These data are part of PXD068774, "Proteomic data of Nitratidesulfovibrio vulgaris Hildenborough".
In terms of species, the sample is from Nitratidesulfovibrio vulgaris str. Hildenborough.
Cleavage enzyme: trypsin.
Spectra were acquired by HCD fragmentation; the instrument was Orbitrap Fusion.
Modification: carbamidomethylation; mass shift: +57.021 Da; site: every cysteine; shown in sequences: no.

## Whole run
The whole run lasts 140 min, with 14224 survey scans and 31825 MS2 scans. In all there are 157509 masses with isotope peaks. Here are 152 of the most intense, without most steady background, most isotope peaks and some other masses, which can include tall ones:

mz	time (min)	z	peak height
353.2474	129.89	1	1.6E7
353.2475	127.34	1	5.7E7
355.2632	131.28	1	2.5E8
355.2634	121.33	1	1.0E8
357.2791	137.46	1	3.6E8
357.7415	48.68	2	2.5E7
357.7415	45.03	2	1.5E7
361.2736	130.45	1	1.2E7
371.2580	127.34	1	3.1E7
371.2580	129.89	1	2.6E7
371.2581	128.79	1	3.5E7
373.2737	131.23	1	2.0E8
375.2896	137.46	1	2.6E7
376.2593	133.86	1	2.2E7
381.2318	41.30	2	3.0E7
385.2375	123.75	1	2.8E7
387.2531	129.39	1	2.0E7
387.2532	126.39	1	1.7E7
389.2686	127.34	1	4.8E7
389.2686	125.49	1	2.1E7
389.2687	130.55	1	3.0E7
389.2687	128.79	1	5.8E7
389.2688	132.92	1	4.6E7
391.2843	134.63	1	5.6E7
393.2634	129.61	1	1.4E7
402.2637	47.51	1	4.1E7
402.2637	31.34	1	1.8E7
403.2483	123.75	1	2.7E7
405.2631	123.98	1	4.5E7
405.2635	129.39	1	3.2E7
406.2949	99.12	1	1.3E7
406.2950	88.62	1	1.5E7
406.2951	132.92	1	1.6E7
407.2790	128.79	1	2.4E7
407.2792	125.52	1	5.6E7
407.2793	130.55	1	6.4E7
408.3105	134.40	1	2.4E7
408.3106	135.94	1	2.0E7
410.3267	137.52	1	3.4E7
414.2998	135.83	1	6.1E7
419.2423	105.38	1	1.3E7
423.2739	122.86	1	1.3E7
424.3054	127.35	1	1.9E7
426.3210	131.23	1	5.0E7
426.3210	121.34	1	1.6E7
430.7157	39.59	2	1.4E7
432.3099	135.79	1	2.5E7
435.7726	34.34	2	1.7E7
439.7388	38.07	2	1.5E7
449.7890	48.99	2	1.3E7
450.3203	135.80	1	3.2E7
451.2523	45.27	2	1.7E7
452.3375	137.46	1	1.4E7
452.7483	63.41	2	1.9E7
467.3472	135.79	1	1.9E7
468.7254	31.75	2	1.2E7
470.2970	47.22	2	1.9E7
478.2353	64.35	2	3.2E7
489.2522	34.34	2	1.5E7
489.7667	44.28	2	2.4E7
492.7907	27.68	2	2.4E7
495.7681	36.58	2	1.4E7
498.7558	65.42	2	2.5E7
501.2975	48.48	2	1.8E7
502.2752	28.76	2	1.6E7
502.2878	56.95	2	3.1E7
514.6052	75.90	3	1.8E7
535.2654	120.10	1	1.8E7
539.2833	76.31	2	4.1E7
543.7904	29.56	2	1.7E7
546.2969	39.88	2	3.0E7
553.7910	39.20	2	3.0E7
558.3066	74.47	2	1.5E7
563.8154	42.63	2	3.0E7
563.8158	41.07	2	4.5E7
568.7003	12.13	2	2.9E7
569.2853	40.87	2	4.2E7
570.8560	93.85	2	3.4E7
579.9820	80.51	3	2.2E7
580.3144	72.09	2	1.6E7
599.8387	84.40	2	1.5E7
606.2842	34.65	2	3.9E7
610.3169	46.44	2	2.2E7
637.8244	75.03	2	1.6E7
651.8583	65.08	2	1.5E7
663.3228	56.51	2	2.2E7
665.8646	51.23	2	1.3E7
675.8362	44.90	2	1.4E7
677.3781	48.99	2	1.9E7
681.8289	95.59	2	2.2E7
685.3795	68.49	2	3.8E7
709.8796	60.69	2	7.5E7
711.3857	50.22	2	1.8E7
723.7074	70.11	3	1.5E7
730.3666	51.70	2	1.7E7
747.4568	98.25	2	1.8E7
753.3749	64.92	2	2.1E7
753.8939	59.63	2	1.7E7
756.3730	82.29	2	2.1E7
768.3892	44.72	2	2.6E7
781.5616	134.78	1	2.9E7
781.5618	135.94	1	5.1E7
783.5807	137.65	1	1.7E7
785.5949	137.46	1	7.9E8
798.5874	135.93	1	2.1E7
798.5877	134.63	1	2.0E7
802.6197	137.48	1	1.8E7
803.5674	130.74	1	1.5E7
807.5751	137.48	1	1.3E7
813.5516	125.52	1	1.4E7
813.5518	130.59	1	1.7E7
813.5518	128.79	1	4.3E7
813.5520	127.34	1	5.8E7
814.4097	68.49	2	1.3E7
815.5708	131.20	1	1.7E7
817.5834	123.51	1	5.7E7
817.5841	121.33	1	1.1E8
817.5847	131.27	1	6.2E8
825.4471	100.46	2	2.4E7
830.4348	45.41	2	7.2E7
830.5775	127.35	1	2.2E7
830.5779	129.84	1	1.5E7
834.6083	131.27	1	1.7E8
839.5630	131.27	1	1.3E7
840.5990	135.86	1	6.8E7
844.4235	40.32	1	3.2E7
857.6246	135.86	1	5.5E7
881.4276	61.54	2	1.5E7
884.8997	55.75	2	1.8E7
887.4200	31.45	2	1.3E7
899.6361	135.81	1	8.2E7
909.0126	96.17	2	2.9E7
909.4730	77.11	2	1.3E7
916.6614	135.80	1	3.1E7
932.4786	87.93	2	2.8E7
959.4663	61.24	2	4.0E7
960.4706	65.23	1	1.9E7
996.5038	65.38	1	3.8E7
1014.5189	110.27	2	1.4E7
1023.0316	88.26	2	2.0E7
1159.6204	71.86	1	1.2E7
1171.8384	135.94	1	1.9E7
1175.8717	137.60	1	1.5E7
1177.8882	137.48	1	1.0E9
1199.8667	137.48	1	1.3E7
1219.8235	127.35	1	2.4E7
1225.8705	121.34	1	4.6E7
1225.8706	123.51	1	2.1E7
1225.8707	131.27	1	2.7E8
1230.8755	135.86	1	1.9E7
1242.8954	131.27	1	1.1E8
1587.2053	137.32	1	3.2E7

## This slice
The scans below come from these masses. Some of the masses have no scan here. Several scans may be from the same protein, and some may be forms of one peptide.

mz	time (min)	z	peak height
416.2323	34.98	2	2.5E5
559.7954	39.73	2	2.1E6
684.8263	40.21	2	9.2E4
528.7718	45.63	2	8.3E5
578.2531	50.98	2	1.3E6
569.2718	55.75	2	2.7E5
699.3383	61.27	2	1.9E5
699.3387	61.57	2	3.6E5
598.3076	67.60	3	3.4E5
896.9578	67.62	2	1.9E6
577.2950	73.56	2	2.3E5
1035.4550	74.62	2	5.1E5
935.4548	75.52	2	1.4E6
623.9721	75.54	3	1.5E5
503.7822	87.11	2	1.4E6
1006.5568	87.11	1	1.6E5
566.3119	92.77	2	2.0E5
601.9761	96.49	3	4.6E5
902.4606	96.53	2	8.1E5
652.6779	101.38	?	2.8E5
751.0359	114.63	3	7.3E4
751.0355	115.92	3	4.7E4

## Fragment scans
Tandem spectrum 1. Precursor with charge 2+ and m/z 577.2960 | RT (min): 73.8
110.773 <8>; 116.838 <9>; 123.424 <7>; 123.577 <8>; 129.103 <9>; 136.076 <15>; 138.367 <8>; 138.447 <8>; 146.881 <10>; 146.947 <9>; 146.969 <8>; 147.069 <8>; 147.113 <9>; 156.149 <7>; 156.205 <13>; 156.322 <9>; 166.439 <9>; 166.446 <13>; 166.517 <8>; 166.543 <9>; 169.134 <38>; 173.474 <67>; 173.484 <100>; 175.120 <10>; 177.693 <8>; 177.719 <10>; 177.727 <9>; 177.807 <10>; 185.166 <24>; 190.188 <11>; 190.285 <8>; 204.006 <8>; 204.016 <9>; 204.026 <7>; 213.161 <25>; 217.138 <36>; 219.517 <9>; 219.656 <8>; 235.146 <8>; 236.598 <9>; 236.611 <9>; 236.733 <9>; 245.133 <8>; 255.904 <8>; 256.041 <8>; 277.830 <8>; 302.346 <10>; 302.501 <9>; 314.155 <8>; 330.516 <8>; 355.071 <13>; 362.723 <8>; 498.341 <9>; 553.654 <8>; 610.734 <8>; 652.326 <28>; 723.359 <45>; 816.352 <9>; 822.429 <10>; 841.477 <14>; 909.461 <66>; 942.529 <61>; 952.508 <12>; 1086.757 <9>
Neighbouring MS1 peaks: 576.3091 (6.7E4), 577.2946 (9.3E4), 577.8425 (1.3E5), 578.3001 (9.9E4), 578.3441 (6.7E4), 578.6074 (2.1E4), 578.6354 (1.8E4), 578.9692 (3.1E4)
Proposed peptide: LMSVAGAYWR (confident)
Source protein: Threonine--tRNA ligase (thrS, Q728R5)
Assignments: 175.120 is y1; 652.326 is y5; 723.359 is y6; 822.429 is y7; 909.461 is y8; 245.133 is b2; 314.155 is b3-H2O; 217.138 is a2; 136.076 is imm(Y)

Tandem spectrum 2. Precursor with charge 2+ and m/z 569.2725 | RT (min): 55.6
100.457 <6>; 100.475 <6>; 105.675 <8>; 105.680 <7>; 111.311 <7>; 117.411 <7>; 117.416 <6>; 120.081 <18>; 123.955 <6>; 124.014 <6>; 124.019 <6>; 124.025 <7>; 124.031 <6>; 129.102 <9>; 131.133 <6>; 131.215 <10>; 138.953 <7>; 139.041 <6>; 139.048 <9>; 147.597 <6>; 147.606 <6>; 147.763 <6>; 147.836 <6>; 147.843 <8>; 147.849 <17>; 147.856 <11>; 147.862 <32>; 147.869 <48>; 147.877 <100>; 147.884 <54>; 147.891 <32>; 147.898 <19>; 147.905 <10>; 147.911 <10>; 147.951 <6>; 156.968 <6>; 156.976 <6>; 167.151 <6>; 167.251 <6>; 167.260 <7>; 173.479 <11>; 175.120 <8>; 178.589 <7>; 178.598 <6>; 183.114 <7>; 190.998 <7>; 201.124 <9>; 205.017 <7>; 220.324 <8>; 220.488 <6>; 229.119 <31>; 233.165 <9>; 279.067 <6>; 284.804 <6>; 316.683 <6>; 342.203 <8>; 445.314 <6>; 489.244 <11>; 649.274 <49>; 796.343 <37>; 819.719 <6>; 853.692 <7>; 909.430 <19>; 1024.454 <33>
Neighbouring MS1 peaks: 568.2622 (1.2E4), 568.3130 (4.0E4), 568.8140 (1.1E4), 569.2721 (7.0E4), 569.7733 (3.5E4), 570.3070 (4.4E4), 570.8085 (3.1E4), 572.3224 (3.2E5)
Proposed peptide: IDLFCGAGER (confident)
Source protein: peptidoglycan lytic exotransglycosylase (DVU_0887, Q72DP2)
Assignments: 175.120 is y1; 489.244 is y5; 649.274 is y6; 796.343 is y7; 909.430 is y8; 1024.454 is y9; 229.119 is b2; 342.203 is b3; 201.124 is a2; 120.081 is imm(F)

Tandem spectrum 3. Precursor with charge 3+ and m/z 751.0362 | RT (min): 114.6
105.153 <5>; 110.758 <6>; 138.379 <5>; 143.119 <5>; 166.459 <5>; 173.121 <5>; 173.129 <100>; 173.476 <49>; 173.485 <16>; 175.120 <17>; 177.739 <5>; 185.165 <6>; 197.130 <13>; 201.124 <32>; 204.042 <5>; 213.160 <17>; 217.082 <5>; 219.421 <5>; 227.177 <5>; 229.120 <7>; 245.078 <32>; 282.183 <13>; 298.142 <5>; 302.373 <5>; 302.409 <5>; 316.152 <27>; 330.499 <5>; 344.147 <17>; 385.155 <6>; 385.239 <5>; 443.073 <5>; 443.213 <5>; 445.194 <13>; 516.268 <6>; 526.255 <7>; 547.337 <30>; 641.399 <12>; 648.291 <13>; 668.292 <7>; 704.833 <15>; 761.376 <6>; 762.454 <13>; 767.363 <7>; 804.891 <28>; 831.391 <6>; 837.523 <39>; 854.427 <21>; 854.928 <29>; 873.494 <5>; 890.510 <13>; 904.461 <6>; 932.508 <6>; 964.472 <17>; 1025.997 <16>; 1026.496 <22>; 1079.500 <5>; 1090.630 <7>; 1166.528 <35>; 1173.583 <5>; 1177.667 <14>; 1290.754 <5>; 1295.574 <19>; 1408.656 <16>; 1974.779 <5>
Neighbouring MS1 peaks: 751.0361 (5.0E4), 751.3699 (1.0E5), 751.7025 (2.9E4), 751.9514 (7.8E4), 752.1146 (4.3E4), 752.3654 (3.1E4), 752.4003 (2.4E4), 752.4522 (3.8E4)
Proposed peptide: SLDEVVSLLESDCQEPFKR (confident)
Source protein: Threonine--tRNA ligase (thrS, Q728R5)
Assignments: 175.120 is y1; 547.337 is y4; 964.472 is y7; 1079.500 is y8; 1166.528 is y9; 1295.574 is y10; 648.291 is y10++; 1408.656 is y11; 704.833 is y11++; 761.376 is y12++; 804.891 is y13++; 854.427 is y14++; 1025.997 is y17++; 201.124 is b2; 316.152 is b3; 445.194 is b4; 298.142 is b3-H2O; 526.255 is b5-H2O; 173.129 is a2; 217.082 is int. ES; 227.177 is int. LL; 229.120 is int. LD; 245.078 is int. DE; 344.147 is int. DEV; 443.213 is int. DEVV; 854.928 is y14++ isotope; 1026.496 is y17++ isotope

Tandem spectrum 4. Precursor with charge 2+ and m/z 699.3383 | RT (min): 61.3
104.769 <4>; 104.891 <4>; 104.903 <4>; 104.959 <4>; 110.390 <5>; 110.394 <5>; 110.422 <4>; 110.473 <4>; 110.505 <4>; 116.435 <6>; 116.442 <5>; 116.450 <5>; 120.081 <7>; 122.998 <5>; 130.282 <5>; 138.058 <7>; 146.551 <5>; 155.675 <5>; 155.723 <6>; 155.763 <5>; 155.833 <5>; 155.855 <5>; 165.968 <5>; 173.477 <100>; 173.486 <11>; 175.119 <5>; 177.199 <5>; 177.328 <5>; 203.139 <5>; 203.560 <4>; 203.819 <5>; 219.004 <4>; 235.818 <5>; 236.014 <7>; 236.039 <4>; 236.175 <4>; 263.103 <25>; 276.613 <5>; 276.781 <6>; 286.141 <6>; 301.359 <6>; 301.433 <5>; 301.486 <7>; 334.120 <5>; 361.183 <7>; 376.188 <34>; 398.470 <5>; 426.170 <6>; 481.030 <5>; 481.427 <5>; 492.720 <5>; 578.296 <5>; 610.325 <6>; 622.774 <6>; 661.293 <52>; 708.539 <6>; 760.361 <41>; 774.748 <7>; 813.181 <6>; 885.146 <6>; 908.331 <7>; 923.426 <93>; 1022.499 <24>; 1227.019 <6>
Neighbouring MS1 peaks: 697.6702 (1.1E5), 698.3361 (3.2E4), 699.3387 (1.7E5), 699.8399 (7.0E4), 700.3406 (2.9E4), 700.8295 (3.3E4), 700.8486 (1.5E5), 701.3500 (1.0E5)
Proposed peptide: FDLVYVGQDGER (confident)
Source protein: Threonine--tRNA ligase (thrS, Q728R5)
Assignments: 175.119 is y1; 361.183 is y3; 661.293 is y6; 760.361 is y7; 923.426 is y8; 1022.499 is y9; 263.103 is b2; 376.188 is b3; 120.081 is imm(F)

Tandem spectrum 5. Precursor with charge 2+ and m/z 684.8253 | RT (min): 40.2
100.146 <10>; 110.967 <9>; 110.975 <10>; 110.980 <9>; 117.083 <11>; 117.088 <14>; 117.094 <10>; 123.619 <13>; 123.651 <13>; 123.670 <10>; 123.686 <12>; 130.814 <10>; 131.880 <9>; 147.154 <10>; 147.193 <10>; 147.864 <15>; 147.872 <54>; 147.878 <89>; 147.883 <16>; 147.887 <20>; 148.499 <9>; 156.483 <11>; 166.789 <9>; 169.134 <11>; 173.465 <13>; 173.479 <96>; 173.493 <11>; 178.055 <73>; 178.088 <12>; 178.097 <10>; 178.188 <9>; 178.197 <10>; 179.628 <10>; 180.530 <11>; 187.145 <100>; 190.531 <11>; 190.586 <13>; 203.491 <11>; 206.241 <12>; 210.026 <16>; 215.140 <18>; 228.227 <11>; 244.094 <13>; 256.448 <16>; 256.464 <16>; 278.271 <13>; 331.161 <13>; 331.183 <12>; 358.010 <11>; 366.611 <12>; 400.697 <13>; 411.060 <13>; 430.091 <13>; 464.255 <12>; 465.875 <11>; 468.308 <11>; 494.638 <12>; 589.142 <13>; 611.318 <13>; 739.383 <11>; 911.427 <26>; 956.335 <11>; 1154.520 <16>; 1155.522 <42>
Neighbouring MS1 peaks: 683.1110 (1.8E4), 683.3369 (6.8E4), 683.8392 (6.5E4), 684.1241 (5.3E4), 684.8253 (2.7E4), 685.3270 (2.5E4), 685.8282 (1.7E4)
Proposed peptide: TINEGDGAFYGPK (leaning)
Source protein: Threonine--tRNA ligase (thrS, Q728R5), if the peptide is right
Assignments: 464.255 is y4; 611.318 is y5; 739.383 is y7; 911.427 is y9; 1154.520 is y11; 215.140 is b2; 187.145 is a2

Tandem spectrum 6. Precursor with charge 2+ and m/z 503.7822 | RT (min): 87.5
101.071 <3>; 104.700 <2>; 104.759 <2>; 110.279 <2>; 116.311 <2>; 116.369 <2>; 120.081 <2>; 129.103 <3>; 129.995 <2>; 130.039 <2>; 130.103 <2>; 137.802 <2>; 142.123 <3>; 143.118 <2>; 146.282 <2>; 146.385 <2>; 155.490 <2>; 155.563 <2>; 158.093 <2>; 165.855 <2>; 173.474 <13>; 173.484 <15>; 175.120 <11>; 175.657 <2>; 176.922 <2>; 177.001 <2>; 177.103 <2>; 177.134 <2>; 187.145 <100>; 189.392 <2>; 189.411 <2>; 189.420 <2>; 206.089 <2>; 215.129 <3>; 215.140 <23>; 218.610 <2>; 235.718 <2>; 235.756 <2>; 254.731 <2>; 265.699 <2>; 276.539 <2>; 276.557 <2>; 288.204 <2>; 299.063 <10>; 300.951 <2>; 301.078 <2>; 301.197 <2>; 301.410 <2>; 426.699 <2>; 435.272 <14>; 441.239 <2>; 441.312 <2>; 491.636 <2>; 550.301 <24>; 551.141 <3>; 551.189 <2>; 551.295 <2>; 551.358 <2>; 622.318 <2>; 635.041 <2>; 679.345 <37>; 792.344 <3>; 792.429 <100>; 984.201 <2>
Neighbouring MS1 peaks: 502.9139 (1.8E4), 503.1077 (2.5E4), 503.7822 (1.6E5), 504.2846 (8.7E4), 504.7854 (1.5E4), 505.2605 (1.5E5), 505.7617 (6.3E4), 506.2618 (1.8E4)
Proposed peptide: TIIEDFLR (confident)
Source protein: Threonine--tRNA ligase (thrS, Q728R5)
Assignments: 175.120 is y1; 288.204 is y2; 435.272 is y3; 550.301 is y4; 679.345 is y5; 792.429 is y6; 215.140 is b2; 158.093 is y1-NH3; 187.145 is a2; 120.081 is imm(F)

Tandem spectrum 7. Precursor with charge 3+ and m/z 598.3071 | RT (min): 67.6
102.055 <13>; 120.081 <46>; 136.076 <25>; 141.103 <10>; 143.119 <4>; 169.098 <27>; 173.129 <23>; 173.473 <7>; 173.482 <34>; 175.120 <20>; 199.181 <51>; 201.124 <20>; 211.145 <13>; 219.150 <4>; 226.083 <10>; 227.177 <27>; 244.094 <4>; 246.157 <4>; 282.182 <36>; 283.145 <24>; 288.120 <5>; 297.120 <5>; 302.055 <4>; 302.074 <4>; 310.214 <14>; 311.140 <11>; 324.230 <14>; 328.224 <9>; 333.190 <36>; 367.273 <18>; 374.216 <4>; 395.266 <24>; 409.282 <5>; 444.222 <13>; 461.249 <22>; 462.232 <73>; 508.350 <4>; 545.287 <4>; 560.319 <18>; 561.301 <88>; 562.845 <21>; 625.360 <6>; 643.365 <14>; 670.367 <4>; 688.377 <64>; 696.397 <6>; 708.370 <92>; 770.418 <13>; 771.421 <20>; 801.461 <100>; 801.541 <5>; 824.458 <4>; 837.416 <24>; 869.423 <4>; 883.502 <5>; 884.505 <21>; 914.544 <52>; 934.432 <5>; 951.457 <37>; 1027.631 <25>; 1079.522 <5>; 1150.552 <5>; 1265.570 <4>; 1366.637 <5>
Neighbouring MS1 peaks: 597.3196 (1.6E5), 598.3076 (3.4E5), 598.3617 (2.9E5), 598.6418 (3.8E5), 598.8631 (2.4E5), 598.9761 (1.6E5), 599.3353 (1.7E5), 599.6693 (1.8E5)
Proposed peptide: LLTVTDAQNEFVESAR (confident)
Source protein: Threonine--tRNA ligase (thrS, Q728R5)
Assignments: 175.120 is y1; 246.157 is y2; 333.190 is y3; 462.232 is y4; 561.301 is y5; 708.370 is y6; 837.416 is y7; 951.457 is y8; 1079.522 is y9; 1150.552 is y10; 1265.570 is y11; 1366.637 is y12; 227.177 is b2; 328.224 is b3; 643.365 is b6; 444.222 is y4-H2O; 934.432 is y8-NH3; 310.214 is b3-H2O; 409.282 is b4-H2O; 625.360 is b6-H2O; 696.397 is b7-H2O; 824.458 is b8-H2O; 199.181 is a2; 173.129 is int. TV-CO; 201.124 is int. TV; 226.083 is int. NE-H2O; 244.094 is int. NE; 288.120 is int. TDA; 102.055 is imm(E); 120.081 is imm(F)
Likely co-fragmented peptide: APLILQVSAGAR (2+, m/z 598.36): 169.098 is b2; 282.182 is b3; 374.216 is y4; 395.266 is b4; 461.249 is y5; 508.350 is b5; 560.319 is y6; 688.377 is y7; 801.461 is y8; 914.544 is y9; 1027.631 is y10

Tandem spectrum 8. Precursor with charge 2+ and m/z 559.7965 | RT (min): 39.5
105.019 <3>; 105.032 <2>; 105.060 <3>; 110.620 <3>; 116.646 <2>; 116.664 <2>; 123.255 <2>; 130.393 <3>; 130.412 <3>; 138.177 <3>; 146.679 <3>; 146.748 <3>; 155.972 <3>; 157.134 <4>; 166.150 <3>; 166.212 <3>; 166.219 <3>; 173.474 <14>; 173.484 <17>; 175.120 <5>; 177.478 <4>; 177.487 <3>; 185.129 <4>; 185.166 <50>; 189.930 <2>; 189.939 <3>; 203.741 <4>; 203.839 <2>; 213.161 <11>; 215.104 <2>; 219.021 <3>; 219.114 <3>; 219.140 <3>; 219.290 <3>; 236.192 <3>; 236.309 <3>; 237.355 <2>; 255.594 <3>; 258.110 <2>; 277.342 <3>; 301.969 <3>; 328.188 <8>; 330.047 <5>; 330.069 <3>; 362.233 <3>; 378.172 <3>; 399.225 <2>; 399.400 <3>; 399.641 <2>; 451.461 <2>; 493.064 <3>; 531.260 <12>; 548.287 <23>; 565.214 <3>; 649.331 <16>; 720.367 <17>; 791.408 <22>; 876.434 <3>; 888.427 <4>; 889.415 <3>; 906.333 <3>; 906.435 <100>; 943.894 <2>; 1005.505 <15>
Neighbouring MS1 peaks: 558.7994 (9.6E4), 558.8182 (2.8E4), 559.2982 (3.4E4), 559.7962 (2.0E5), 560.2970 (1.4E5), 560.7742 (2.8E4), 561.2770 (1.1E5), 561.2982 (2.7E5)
Proposed peptide: IVDAATPFER (confident)
Source protein: Threonine--tRNA ligase (thrS, Q728R5)
Assignments: 175.120 is y1; 548.287 is y4; 649.331 is y5; 720.367 is y6; 791.408 is y7; 906.435 is y8; 1005.505 is y9; 213.161 is b2; 328.188 is b3; 399.225 is b4; 531.260 is y4-NH3; 888.427 is y8-H2O; 889.415 is y8-NH3; 185.166 is a2; 215.104 is int. VD; 258.110 is int. DAA

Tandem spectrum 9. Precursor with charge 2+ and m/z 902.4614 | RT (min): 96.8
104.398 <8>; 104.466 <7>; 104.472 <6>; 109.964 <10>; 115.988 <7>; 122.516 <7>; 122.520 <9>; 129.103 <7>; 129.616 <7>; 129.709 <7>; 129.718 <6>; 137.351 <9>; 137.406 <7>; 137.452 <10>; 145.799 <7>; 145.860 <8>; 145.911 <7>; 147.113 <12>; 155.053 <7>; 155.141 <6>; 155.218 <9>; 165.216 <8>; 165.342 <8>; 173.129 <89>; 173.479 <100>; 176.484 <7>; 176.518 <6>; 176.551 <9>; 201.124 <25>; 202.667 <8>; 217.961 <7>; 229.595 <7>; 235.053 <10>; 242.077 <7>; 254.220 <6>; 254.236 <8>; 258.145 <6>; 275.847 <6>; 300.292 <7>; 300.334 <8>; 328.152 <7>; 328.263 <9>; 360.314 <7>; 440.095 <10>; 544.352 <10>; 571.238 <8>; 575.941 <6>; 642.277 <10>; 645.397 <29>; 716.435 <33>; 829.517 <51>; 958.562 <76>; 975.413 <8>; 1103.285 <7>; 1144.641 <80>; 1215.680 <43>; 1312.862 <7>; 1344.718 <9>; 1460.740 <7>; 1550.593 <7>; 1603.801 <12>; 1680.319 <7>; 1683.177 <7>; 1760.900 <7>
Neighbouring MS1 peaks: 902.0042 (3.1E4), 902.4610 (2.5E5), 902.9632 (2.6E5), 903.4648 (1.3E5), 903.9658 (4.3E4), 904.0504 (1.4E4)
Proposed peptide: SIGSDEAWELATNALVK (confident)
Source protein: Threonine--tRNA ligase (thrS, Q728R5)
Assignments: 147.113 is y1; 544.352 is y5; 645.397 is y6; 716.435 is y7; 829.517 is y8; 958.562 is y9; 1144.641 is y10; 1215.680 is y11; 1344.718 is y12; 1603.801 is y15; 201.124 is b2; 258.145 is b3; 975.413 is b9; 129.103 is y1-H2O; 571.238 is b6-H2O; 642.277 is b7-H2O; 173.129 is a2

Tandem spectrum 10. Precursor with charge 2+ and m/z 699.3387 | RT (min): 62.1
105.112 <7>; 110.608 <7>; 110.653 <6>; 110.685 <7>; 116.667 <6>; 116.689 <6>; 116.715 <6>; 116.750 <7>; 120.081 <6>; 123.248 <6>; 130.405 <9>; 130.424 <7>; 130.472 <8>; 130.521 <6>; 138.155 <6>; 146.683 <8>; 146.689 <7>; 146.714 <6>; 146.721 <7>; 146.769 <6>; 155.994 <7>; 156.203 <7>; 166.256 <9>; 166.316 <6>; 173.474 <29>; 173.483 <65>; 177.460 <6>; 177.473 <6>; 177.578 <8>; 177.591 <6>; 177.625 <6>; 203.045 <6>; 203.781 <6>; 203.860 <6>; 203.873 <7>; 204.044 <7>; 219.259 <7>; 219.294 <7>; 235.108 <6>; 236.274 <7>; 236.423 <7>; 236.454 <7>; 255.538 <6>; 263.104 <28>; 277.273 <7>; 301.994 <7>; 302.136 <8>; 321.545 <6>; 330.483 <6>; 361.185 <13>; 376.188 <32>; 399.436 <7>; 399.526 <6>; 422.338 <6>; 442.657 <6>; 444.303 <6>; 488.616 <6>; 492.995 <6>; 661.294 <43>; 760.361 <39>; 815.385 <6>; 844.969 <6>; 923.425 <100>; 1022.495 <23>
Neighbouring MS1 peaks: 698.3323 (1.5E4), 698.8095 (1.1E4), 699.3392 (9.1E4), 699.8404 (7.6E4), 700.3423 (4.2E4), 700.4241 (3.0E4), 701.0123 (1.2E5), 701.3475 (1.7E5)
Same precursor as scan 4. Shared peaks include that scan's b2, b3, y3, y6, y7, y8 and y9.
Proposed peptide: FDLVYVGQDGER (confident)
Source protein: Threonine--tRNA ligase (thrS, Q728R5)
Assignments: 361.185 is y3; 661.294 is y6; 760.361 is y7; 923.425 is y8; 1022.495 is y9; 263.104 is b2; 376.188 is b3; 235.108 is a2; 120.081 is imm(F)

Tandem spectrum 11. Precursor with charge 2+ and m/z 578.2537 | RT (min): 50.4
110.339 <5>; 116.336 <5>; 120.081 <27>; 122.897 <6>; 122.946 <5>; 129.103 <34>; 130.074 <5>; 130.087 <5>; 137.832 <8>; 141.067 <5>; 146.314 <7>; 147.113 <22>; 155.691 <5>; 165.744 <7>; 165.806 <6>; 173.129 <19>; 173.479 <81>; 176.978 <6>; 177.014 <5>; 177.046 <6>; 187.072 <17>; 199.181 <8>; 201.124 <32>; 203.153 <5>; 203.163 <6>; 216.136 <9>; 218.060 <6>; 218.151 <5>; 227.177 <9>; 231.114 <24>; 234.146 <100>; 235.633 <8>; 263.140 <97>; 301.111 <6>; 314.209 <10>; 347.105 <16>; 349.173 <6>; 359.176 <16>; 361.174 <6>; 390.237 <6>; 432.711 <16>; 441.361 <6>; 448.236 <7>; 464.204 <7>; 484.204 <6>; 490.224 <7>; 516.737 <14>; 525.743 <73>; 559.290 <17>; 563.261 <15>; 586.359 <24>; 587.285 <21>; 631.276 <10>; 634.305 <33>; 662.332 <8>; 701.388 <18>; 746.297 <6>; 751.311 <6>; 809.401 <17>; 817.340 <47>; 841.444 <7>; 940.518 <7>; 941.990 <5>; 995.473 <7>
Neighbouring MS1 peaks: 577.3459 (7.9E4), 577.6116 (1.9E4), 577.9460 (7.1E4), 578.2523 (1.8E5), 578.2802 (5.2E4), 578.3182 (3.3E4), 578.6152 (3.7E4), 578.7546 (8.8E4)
Proposed peptide: CGEFVDLCR (fairly confident)
Source protein: Threonine--tRNA ligase (thrS, Q728R5)
Assignments: 448.236 is y3; 563.261 is y4; 662.332 is y5; 809.401 is y6; 995.473 is y8; 218.060 is b2; 347.105 is b3; 120.081 is imm(F)

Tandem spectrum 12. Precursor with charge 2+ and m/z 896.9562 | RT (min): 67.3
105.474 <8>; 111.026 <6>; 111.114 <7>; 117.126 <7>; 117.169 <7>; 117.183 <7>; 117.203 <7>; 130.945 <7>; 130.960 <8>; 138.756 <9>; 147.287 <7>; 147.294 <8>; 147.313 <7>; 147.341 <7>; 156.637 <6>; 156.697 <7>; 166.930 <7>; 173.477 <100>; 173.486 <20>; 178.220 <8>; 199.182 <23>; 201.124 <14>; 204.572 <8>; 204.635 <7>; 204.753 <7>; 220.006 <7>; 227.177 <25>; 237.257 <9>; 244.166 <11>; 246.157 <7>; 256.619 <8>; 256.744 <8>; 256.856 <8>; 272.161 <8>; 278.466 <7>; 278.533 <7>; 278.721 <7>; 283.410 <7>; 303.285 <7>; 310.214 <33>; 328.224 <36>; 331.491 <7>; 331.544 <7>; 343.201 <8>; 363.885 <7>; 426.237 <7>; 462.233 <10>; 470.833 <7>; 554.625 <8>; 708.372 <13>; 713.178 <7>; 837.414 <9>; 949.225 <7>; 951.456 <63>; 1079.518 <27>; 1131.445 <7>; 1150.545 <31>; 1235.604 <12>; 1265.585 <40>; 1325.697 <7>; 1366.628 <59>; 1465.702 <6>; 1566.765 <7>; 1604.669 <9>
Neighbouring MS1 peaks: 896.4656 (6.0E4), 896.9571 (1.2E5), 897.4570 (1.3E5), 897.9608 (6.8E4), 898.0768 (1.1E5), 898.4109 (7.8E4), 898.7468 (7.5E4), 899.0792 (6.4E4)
Same neutral mass as scan 7, at another charge and at about the same time. Shared peaks include that scan's y4, y6, y7, y8, y9, y10, y11 and y12.
Proposed peptide: LLTVTDAQNEFVESAR (confident)
Source protein: Threonine--tRNA ligase (thrS, Q728R5)
Assignments: 246.157 is y2; 462.233 is y4; 708.372 is y6; 837.414 is y7; 951.456 is y8; 1079.518 is y9; 1150.545 is y10; 1265.585 is y11; 1366.628 is y12; 1465.702 is y13; 227.177 is b2; 328.224 is b3; 310.214 is b3-H2O; 199.182 is a2; 201.124 is int. TV

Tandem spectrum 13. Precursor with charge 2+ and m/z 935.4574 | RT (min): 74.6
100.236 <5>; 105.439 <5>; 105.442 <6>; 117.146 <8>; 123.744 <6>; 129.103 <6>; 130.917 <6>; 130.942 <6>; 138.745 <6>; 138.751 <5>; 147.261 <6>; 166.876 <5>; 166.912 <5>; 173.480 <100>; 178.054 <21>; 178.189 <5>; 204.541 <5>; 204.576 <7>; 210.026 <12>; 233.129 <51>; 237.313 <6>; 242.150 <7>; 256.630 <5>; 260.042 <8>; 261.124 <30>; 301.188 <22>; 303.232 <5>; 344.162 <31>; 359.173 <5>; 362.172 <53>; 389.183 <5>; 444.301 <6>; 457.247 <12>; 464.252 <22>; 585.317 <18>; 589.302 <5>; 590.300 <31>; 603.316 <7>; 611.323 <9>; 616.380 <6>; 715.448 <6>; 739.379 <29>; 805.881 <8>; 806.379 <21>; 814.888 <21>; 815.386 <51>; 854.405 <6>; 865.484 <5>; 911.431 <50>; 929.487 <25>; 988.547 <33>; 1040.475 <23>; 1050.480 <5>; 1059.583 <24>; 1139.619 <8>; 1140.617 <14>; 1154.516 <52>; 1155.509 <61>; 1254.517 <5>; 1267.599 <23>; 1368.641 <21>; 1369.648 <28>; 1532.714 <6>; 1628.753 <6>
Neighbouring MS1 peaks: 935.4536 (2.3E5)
Proposed peptide: AGIPYTINEGDGAFYGPK (confident)
Source protein: Threonine--tRNA ligase (thrS, Q728R5)
Assignments: 301.188 is y3; 464.252 is y4; 611.323 is y5; 739.379 is y7; 854.405 is y8; 911.431 is y9; 1040.475 is y10; 1154.516 is y11; 1267.599 is y12; 1368.641 is y13; 1628.753 is y15; 814.888 is y15++; 242.150 is b3; 603.316 is b6; 129.103 is y1-H2O; 805.881 is y15-H2O++; 806.379 is y15-NH3++; 344.162 is int. PYT-H2O; 362.172 is int. PYT; 589.302 is int. PYTIN; 1369.648 is y13 isotope

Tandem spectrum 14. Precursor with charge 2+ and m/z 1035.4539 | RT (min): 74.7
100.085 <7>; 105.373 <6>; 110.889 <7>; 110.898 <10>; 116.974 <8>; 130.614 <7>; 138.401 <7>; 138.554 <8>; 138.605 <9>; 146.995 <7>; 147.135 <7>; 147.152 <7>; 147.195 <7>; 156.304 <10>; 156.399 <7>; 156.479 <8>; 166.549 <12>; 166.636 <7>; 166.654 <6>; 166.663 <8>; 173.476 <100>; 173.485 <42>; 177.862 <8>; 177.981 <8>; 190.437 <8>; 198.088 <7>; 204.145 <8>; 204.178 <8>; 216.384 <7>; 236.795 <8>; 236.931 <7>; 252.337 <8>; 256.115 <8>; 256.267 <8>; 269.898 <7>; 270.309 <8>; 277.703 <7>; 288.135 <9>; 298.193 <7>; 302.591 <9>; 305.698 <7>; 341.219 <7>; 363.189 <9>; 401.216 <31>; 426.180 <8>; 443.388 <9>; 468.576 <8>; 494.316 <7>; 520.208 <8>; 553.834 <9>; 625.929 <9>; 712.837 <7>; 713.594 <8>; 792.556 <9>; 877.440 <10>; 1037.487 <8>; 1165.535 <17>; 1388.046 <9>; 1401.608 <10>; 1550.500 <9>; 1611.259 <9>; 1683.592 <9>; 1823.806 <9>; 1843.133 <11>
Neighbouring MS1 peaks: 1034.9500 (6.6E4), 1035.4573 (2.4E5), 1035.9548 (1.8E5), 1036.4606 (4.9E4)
Proposed peptide: EWQCSTIQCDFTLPER (fairly confident)
Source protein: Threonine--tRNA ligase (thrS, Q728R5)
Assignments: 401.216 is y3; 877.440 is y7; 1037.487 is y8; 1165.535 is y9; 426.180 is b3-H2O; 288.135 is a2

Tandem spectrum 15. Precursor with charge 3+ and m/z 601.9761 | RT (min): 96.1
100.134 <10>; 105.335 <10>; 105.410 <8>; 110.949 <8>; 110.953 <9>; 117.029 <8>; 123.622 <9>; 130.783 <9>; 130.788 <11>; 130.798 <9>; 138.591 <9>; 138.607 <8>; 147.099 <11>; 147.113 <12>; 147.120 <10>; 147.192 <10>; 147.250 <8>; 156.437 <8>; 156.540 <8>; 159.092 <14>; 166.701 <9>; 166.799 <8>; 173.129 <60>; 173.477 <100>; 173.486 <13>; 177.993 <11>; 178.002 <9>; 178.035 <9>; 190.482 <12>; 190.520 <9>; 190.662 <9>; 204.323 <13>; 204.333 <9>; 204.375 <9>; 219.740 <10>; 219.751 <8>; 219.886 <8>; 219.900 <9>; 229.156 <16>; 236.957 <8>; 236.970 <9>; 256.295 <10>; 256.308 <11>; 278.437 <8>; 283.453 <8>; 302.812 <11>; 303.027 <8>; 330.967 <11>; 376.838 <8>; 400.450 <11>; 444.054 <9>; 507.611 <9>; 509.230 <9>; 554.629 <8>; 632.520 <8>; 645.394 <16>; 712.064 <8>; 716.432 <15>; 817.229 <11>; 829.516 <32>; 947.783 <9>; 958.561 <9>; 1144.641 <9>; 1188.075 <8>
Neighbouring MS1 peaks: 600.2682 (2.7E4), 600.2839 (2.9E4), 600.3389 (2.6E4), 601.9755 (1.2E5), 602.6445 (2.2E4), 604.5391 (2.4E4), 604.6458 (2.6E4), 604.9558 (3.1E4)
Same neutral mass as scan 9, at another charge. The peaks in common include that scan's y1, y6, y7, y8, y9 and y10.
Proposed peptide: SIGSDEAWELATNALVK (fairly confident)
Source protein: Threonine--tRNA ligase (thrS, Q728R5)
Assignments: 147.113 is y1; 645.394 is y6; 716.432 is y7; 829.516 is y8; 958.561 is y9; 1144.641 is y10; 229.156 is y2-NH3; 173.129 is a2; 159.092 is imm(W)

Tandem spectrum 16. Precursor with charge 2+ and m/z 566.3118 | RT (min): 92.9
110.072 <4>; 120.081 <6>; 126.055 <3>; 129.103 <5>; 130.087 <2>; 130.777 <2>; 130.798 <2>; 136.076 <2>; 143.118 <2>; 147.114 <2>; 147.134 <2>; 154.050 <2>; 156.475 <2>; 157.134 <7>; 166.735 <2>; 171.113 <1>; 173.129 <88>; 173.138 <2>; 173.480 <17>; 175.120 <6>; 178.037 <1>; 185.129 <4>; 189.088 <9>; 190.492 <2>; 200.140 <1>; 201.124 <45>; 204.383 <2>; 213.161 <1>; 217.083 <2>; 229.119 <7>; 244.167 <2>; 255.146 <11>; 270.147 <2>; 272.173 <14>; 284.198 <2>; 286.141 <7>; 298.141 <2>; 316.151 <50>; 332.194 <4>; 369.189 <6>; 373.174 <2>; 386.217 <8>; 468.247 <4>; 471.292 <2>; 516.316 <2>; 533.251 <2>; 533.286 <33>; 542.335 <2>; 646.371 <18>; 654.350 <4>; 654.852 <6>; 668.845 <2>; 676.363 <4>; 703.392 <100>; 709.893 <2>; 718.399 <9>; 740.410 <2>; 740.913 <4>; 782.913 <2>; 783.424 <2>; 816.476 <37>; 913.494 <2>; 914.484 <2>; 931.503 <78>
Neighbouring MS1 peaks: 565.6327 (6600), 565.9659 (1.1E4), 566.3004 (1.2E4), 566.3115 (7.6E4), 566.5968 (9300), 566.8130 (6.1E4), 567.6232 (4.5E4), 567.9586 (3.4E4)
Proposed peptide: SLDLGLFNPR (confident)
Source protein: peptidoglycan lytic exotransglycosylase (DVU_0887, Q72DP2)
Assignments: 175.120 is y1; 272.173 is y2; 386.217 is y3; 533.286 is y4; 646.371 is y5; 703.392 is y6; 816.476 is y7; 931.503 is y8; 201.124 is b2; 316.151 is b3; 255.146 is y2-NH3; 369.189 is y3-NH3; 913.494 is y8-H2O; 914.484 is y8-NH3; 298.141 is b3-H2O; 468.247 is b5-H2O; 173.129 is a2; 143.118 is int. LG-CO; 171.113 is int. LG; 229.119 is int. LD; 284.198 is int. LGL; 286.141 is int. DLG; 120.081 is imm(F)

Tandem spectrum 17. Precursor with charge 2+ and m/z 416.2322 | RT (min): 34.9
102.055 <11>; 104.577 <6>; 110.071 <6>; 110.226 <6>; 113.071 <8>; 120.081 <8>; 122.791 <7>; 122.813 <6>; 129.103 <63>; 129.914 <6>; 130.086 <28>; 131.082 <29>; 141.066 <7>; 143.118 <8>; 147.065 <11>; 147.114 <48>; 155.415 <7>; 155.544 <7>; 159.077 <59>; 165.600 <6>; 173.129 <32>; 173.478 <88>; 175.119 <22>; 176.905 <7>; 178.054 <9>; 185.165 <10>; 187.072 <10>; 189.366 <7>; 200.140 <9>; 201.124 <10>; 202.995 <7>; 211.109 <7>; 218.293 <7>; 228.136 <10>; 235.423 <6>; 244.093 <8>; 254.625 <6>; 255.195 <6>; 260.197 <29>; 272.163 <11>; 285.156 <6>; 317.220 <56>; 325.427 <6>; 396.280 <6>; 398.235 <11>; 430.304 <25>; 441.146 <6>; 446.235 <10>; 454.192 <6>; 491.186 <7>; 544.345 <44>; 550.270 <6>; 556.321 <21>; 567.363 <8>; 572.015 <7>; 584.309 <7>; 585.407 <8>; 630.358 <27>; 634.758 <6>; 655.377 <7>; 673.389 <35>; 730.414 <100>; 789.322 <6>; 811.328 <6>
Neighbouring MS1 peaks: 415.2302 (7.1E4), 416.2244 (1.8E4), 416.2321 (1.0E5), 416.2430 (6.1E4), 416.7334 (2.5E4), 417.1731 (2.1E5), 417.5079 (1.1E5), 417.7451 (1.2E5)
Proposed peptide: TGENLGLK (confident)
Source protein: Threonine--tRNA ligase (thrS, Q728R5)
Assignments: 147.114 is y1; 260.197 is y2; 317.220 is y3; 430.304 is y4; 544.345 is y5; 673.389 is y6; 730.414 is y7; 159.077 is b2; 129.103 is y1-H2O; 130.086 is y1-NH3; 655.377 is y6-H2O; 141.066 is b2-H2O; 131.082 is a2; 187.072 is int. GE; 200.140 is int. NL-CO; 228.136 is int. NL; 244.093 is int. EN; 285.156 is int. NLG; 102.055 is imm(E)

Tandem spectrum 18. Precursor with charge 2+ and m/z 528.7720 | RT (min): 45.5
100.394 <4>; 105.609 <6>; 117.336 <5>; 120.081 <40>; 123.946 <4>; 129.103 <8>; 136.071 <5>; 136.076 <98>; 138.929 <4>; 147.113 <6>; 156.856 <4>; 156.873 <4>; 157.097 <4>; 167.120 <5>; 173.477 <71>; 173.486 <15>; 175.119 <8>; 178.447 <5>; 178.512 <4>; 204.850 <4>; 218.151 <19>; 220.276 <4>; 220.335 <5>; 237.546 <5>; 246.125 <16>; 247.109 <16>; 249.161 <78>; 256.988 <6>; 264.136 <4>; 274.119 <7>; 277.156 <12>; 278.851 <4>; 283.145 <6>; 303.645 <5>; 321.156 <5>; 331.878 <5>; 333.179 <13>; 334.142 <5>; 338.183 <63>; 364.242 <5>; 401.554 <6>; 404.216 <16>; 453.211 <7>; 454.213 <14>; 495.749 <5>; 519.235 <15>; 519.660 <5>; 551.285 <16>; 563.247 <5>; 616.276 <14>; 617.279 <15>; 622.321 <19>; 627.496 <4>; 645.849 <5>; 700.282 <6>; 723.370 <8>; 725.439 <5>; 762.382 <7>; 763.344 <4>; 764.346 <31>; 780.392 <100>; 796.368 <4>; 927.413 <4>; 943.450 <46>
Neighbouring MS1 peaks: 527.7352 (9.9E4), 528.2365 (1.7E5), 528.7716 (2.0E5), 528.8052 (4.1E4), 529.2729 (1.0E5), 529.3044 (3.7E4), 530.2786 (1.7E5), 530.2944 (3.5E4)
Proposed peptide: IYGTAFADAK (confident)
Source protein: Threonine--tRNA ligase (thrS, Q728R5)
Assignments: 147.113 is y1; 218.151 is y2; 333.179 is y3; 404.216 is y4; 551.285 is y5; 622.321 is y6; 723.370 is y7; 780.392 is y8; 943.450 is y9; 277.156 is b2; 129.103 is y1-H2O; 762.382 is y8-H2O; 249.161 is a2; 334.142 is int. FAD; 120.081 is imm(F); 136.076 is imm(Y)

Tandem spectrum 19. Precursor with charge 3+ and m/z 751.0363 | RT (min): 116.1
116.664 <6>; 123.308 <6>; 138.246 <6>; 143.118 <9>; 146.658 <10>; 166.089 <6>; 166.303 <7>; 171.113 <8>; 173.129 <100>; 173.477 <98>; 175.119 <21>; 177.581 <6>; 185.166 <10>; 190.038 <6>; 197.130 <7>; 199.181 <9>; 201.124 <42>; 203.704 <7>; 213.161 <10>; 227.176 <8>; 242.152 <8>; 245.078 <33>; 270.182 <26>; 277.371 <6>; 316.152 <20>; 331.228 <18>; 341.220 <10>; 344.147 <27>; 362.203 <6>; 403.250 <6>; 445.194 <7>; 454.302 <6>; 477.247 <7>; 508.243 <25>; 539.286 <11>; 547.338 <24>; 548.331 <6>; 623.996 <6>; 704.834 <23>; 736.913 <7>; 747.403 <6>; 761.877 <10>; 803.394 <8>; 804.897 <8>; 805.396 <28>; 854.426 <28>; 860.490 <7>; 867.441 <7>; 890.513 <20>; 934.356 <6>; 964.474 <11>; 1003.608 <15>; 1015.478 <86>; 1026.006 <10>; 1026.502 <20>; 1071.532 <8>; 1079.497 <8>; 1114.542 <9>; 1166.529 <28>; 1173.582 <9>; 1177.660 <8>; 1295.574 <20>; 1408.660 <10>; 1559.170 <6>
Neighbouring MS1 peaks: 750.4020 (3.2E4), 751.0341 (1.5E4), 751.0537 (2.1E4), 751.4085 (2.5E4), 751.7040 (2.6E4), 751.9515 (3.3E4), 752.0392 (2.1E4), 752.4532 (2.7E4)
Same precursor as scan 3, but 2 min later. Recurring here: scan 3's y7, y8, y9, y10, y11, y11++, y13++ and y14++.
Proposed peptide: SLDEVVSLLESDCQEPFKR (confident)
Source protein: Threonine--tRNA ligase (thrS, Q728R5)
Assignments: 175.119 is y1; 547.338 is y4; 964.474 is y7; 1079.497 is y8; 1166.529 is y9; 1295.574 is y10; 1408.660 is y11; 704.834 is y11++; 804.897 is y13++; 854.426 is y14++; 201.124 is b2; 316.152 is b3; 445.194 is b4; 173.129 is a2; 344.147 is int. DEV

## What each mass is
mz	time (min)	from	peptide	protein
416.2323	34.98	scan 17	TGENLGLK	thrS
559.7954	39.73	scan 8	IVDAATPFER	thrS
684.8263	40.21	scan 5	TINEGDGAFYGPK (uncertain)	thrS, if the peptide is right
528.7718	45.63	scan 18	IYGTAFADAK	thrS
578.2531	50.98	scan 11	CGEFVDLCR	thrS
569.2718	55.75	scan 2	IDLFCGAGER	peptidoglycan lytic exotransglycosylase (Q72DP2)
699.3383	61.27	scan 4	FDLVYVGQDGER	thrS
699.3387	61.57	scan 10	FDLVYVGQDGER	thrS
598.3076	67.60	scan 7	LLTVTDAQNEFVESAR	thrS
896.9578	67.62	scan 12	LLTVTDAQNEFVESAR	thrS
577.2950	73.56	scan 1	LMSVAGAYWR	thrS
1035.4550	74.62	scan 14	EWQCSTIQCDFTLPER	thrS
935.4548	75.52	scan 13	AGIPYTINEGDGAFYGPK	thrS
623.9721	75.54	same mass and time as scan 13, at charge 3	AGIPYTINEGDGAFYGPK	thrS
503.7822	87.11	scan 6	TIIEDFLR	thrS
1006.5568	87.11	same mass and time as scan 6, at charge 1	TIIEDFLR	thrS
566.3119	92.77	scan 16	SLDLGLFNPR	peptidoglycan lytic exotransglycosylase (Q72DP2)
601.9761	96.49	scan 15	SIGSDEAWELATNALVK	thrS
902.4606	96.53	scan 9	SIGSDEAWELATNALVK	thrS
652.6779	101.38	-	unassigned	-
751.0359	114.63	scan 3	SLDEVVSLLESDCQEPFKR	thrS
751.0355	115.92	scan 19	SLDEVVSLLESDCQEPFKR	thrS

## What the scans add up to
- Scans 1, 3, 4, 6, 7, 8, 9, 10, 11, 12, 13, 14, 15, 17, 18 and 19: 12 peptides of Threonine--tRNA ligase (thrS, Q728R5). These scans cover residues 127-136, 173-181, 196-205, 216-225, 274-281, 425-441, 446-463, 475-502, 542-557 and 610-636 of its 644 residues. Scan 5 may belong here too.
- Scans 2 and 16: 2 peptides of peptidoglycan lytic exotransglycosylase (DVU_0887, Q72DP2). These scans cover residues 194-203 and 395-404 of its 424 residues.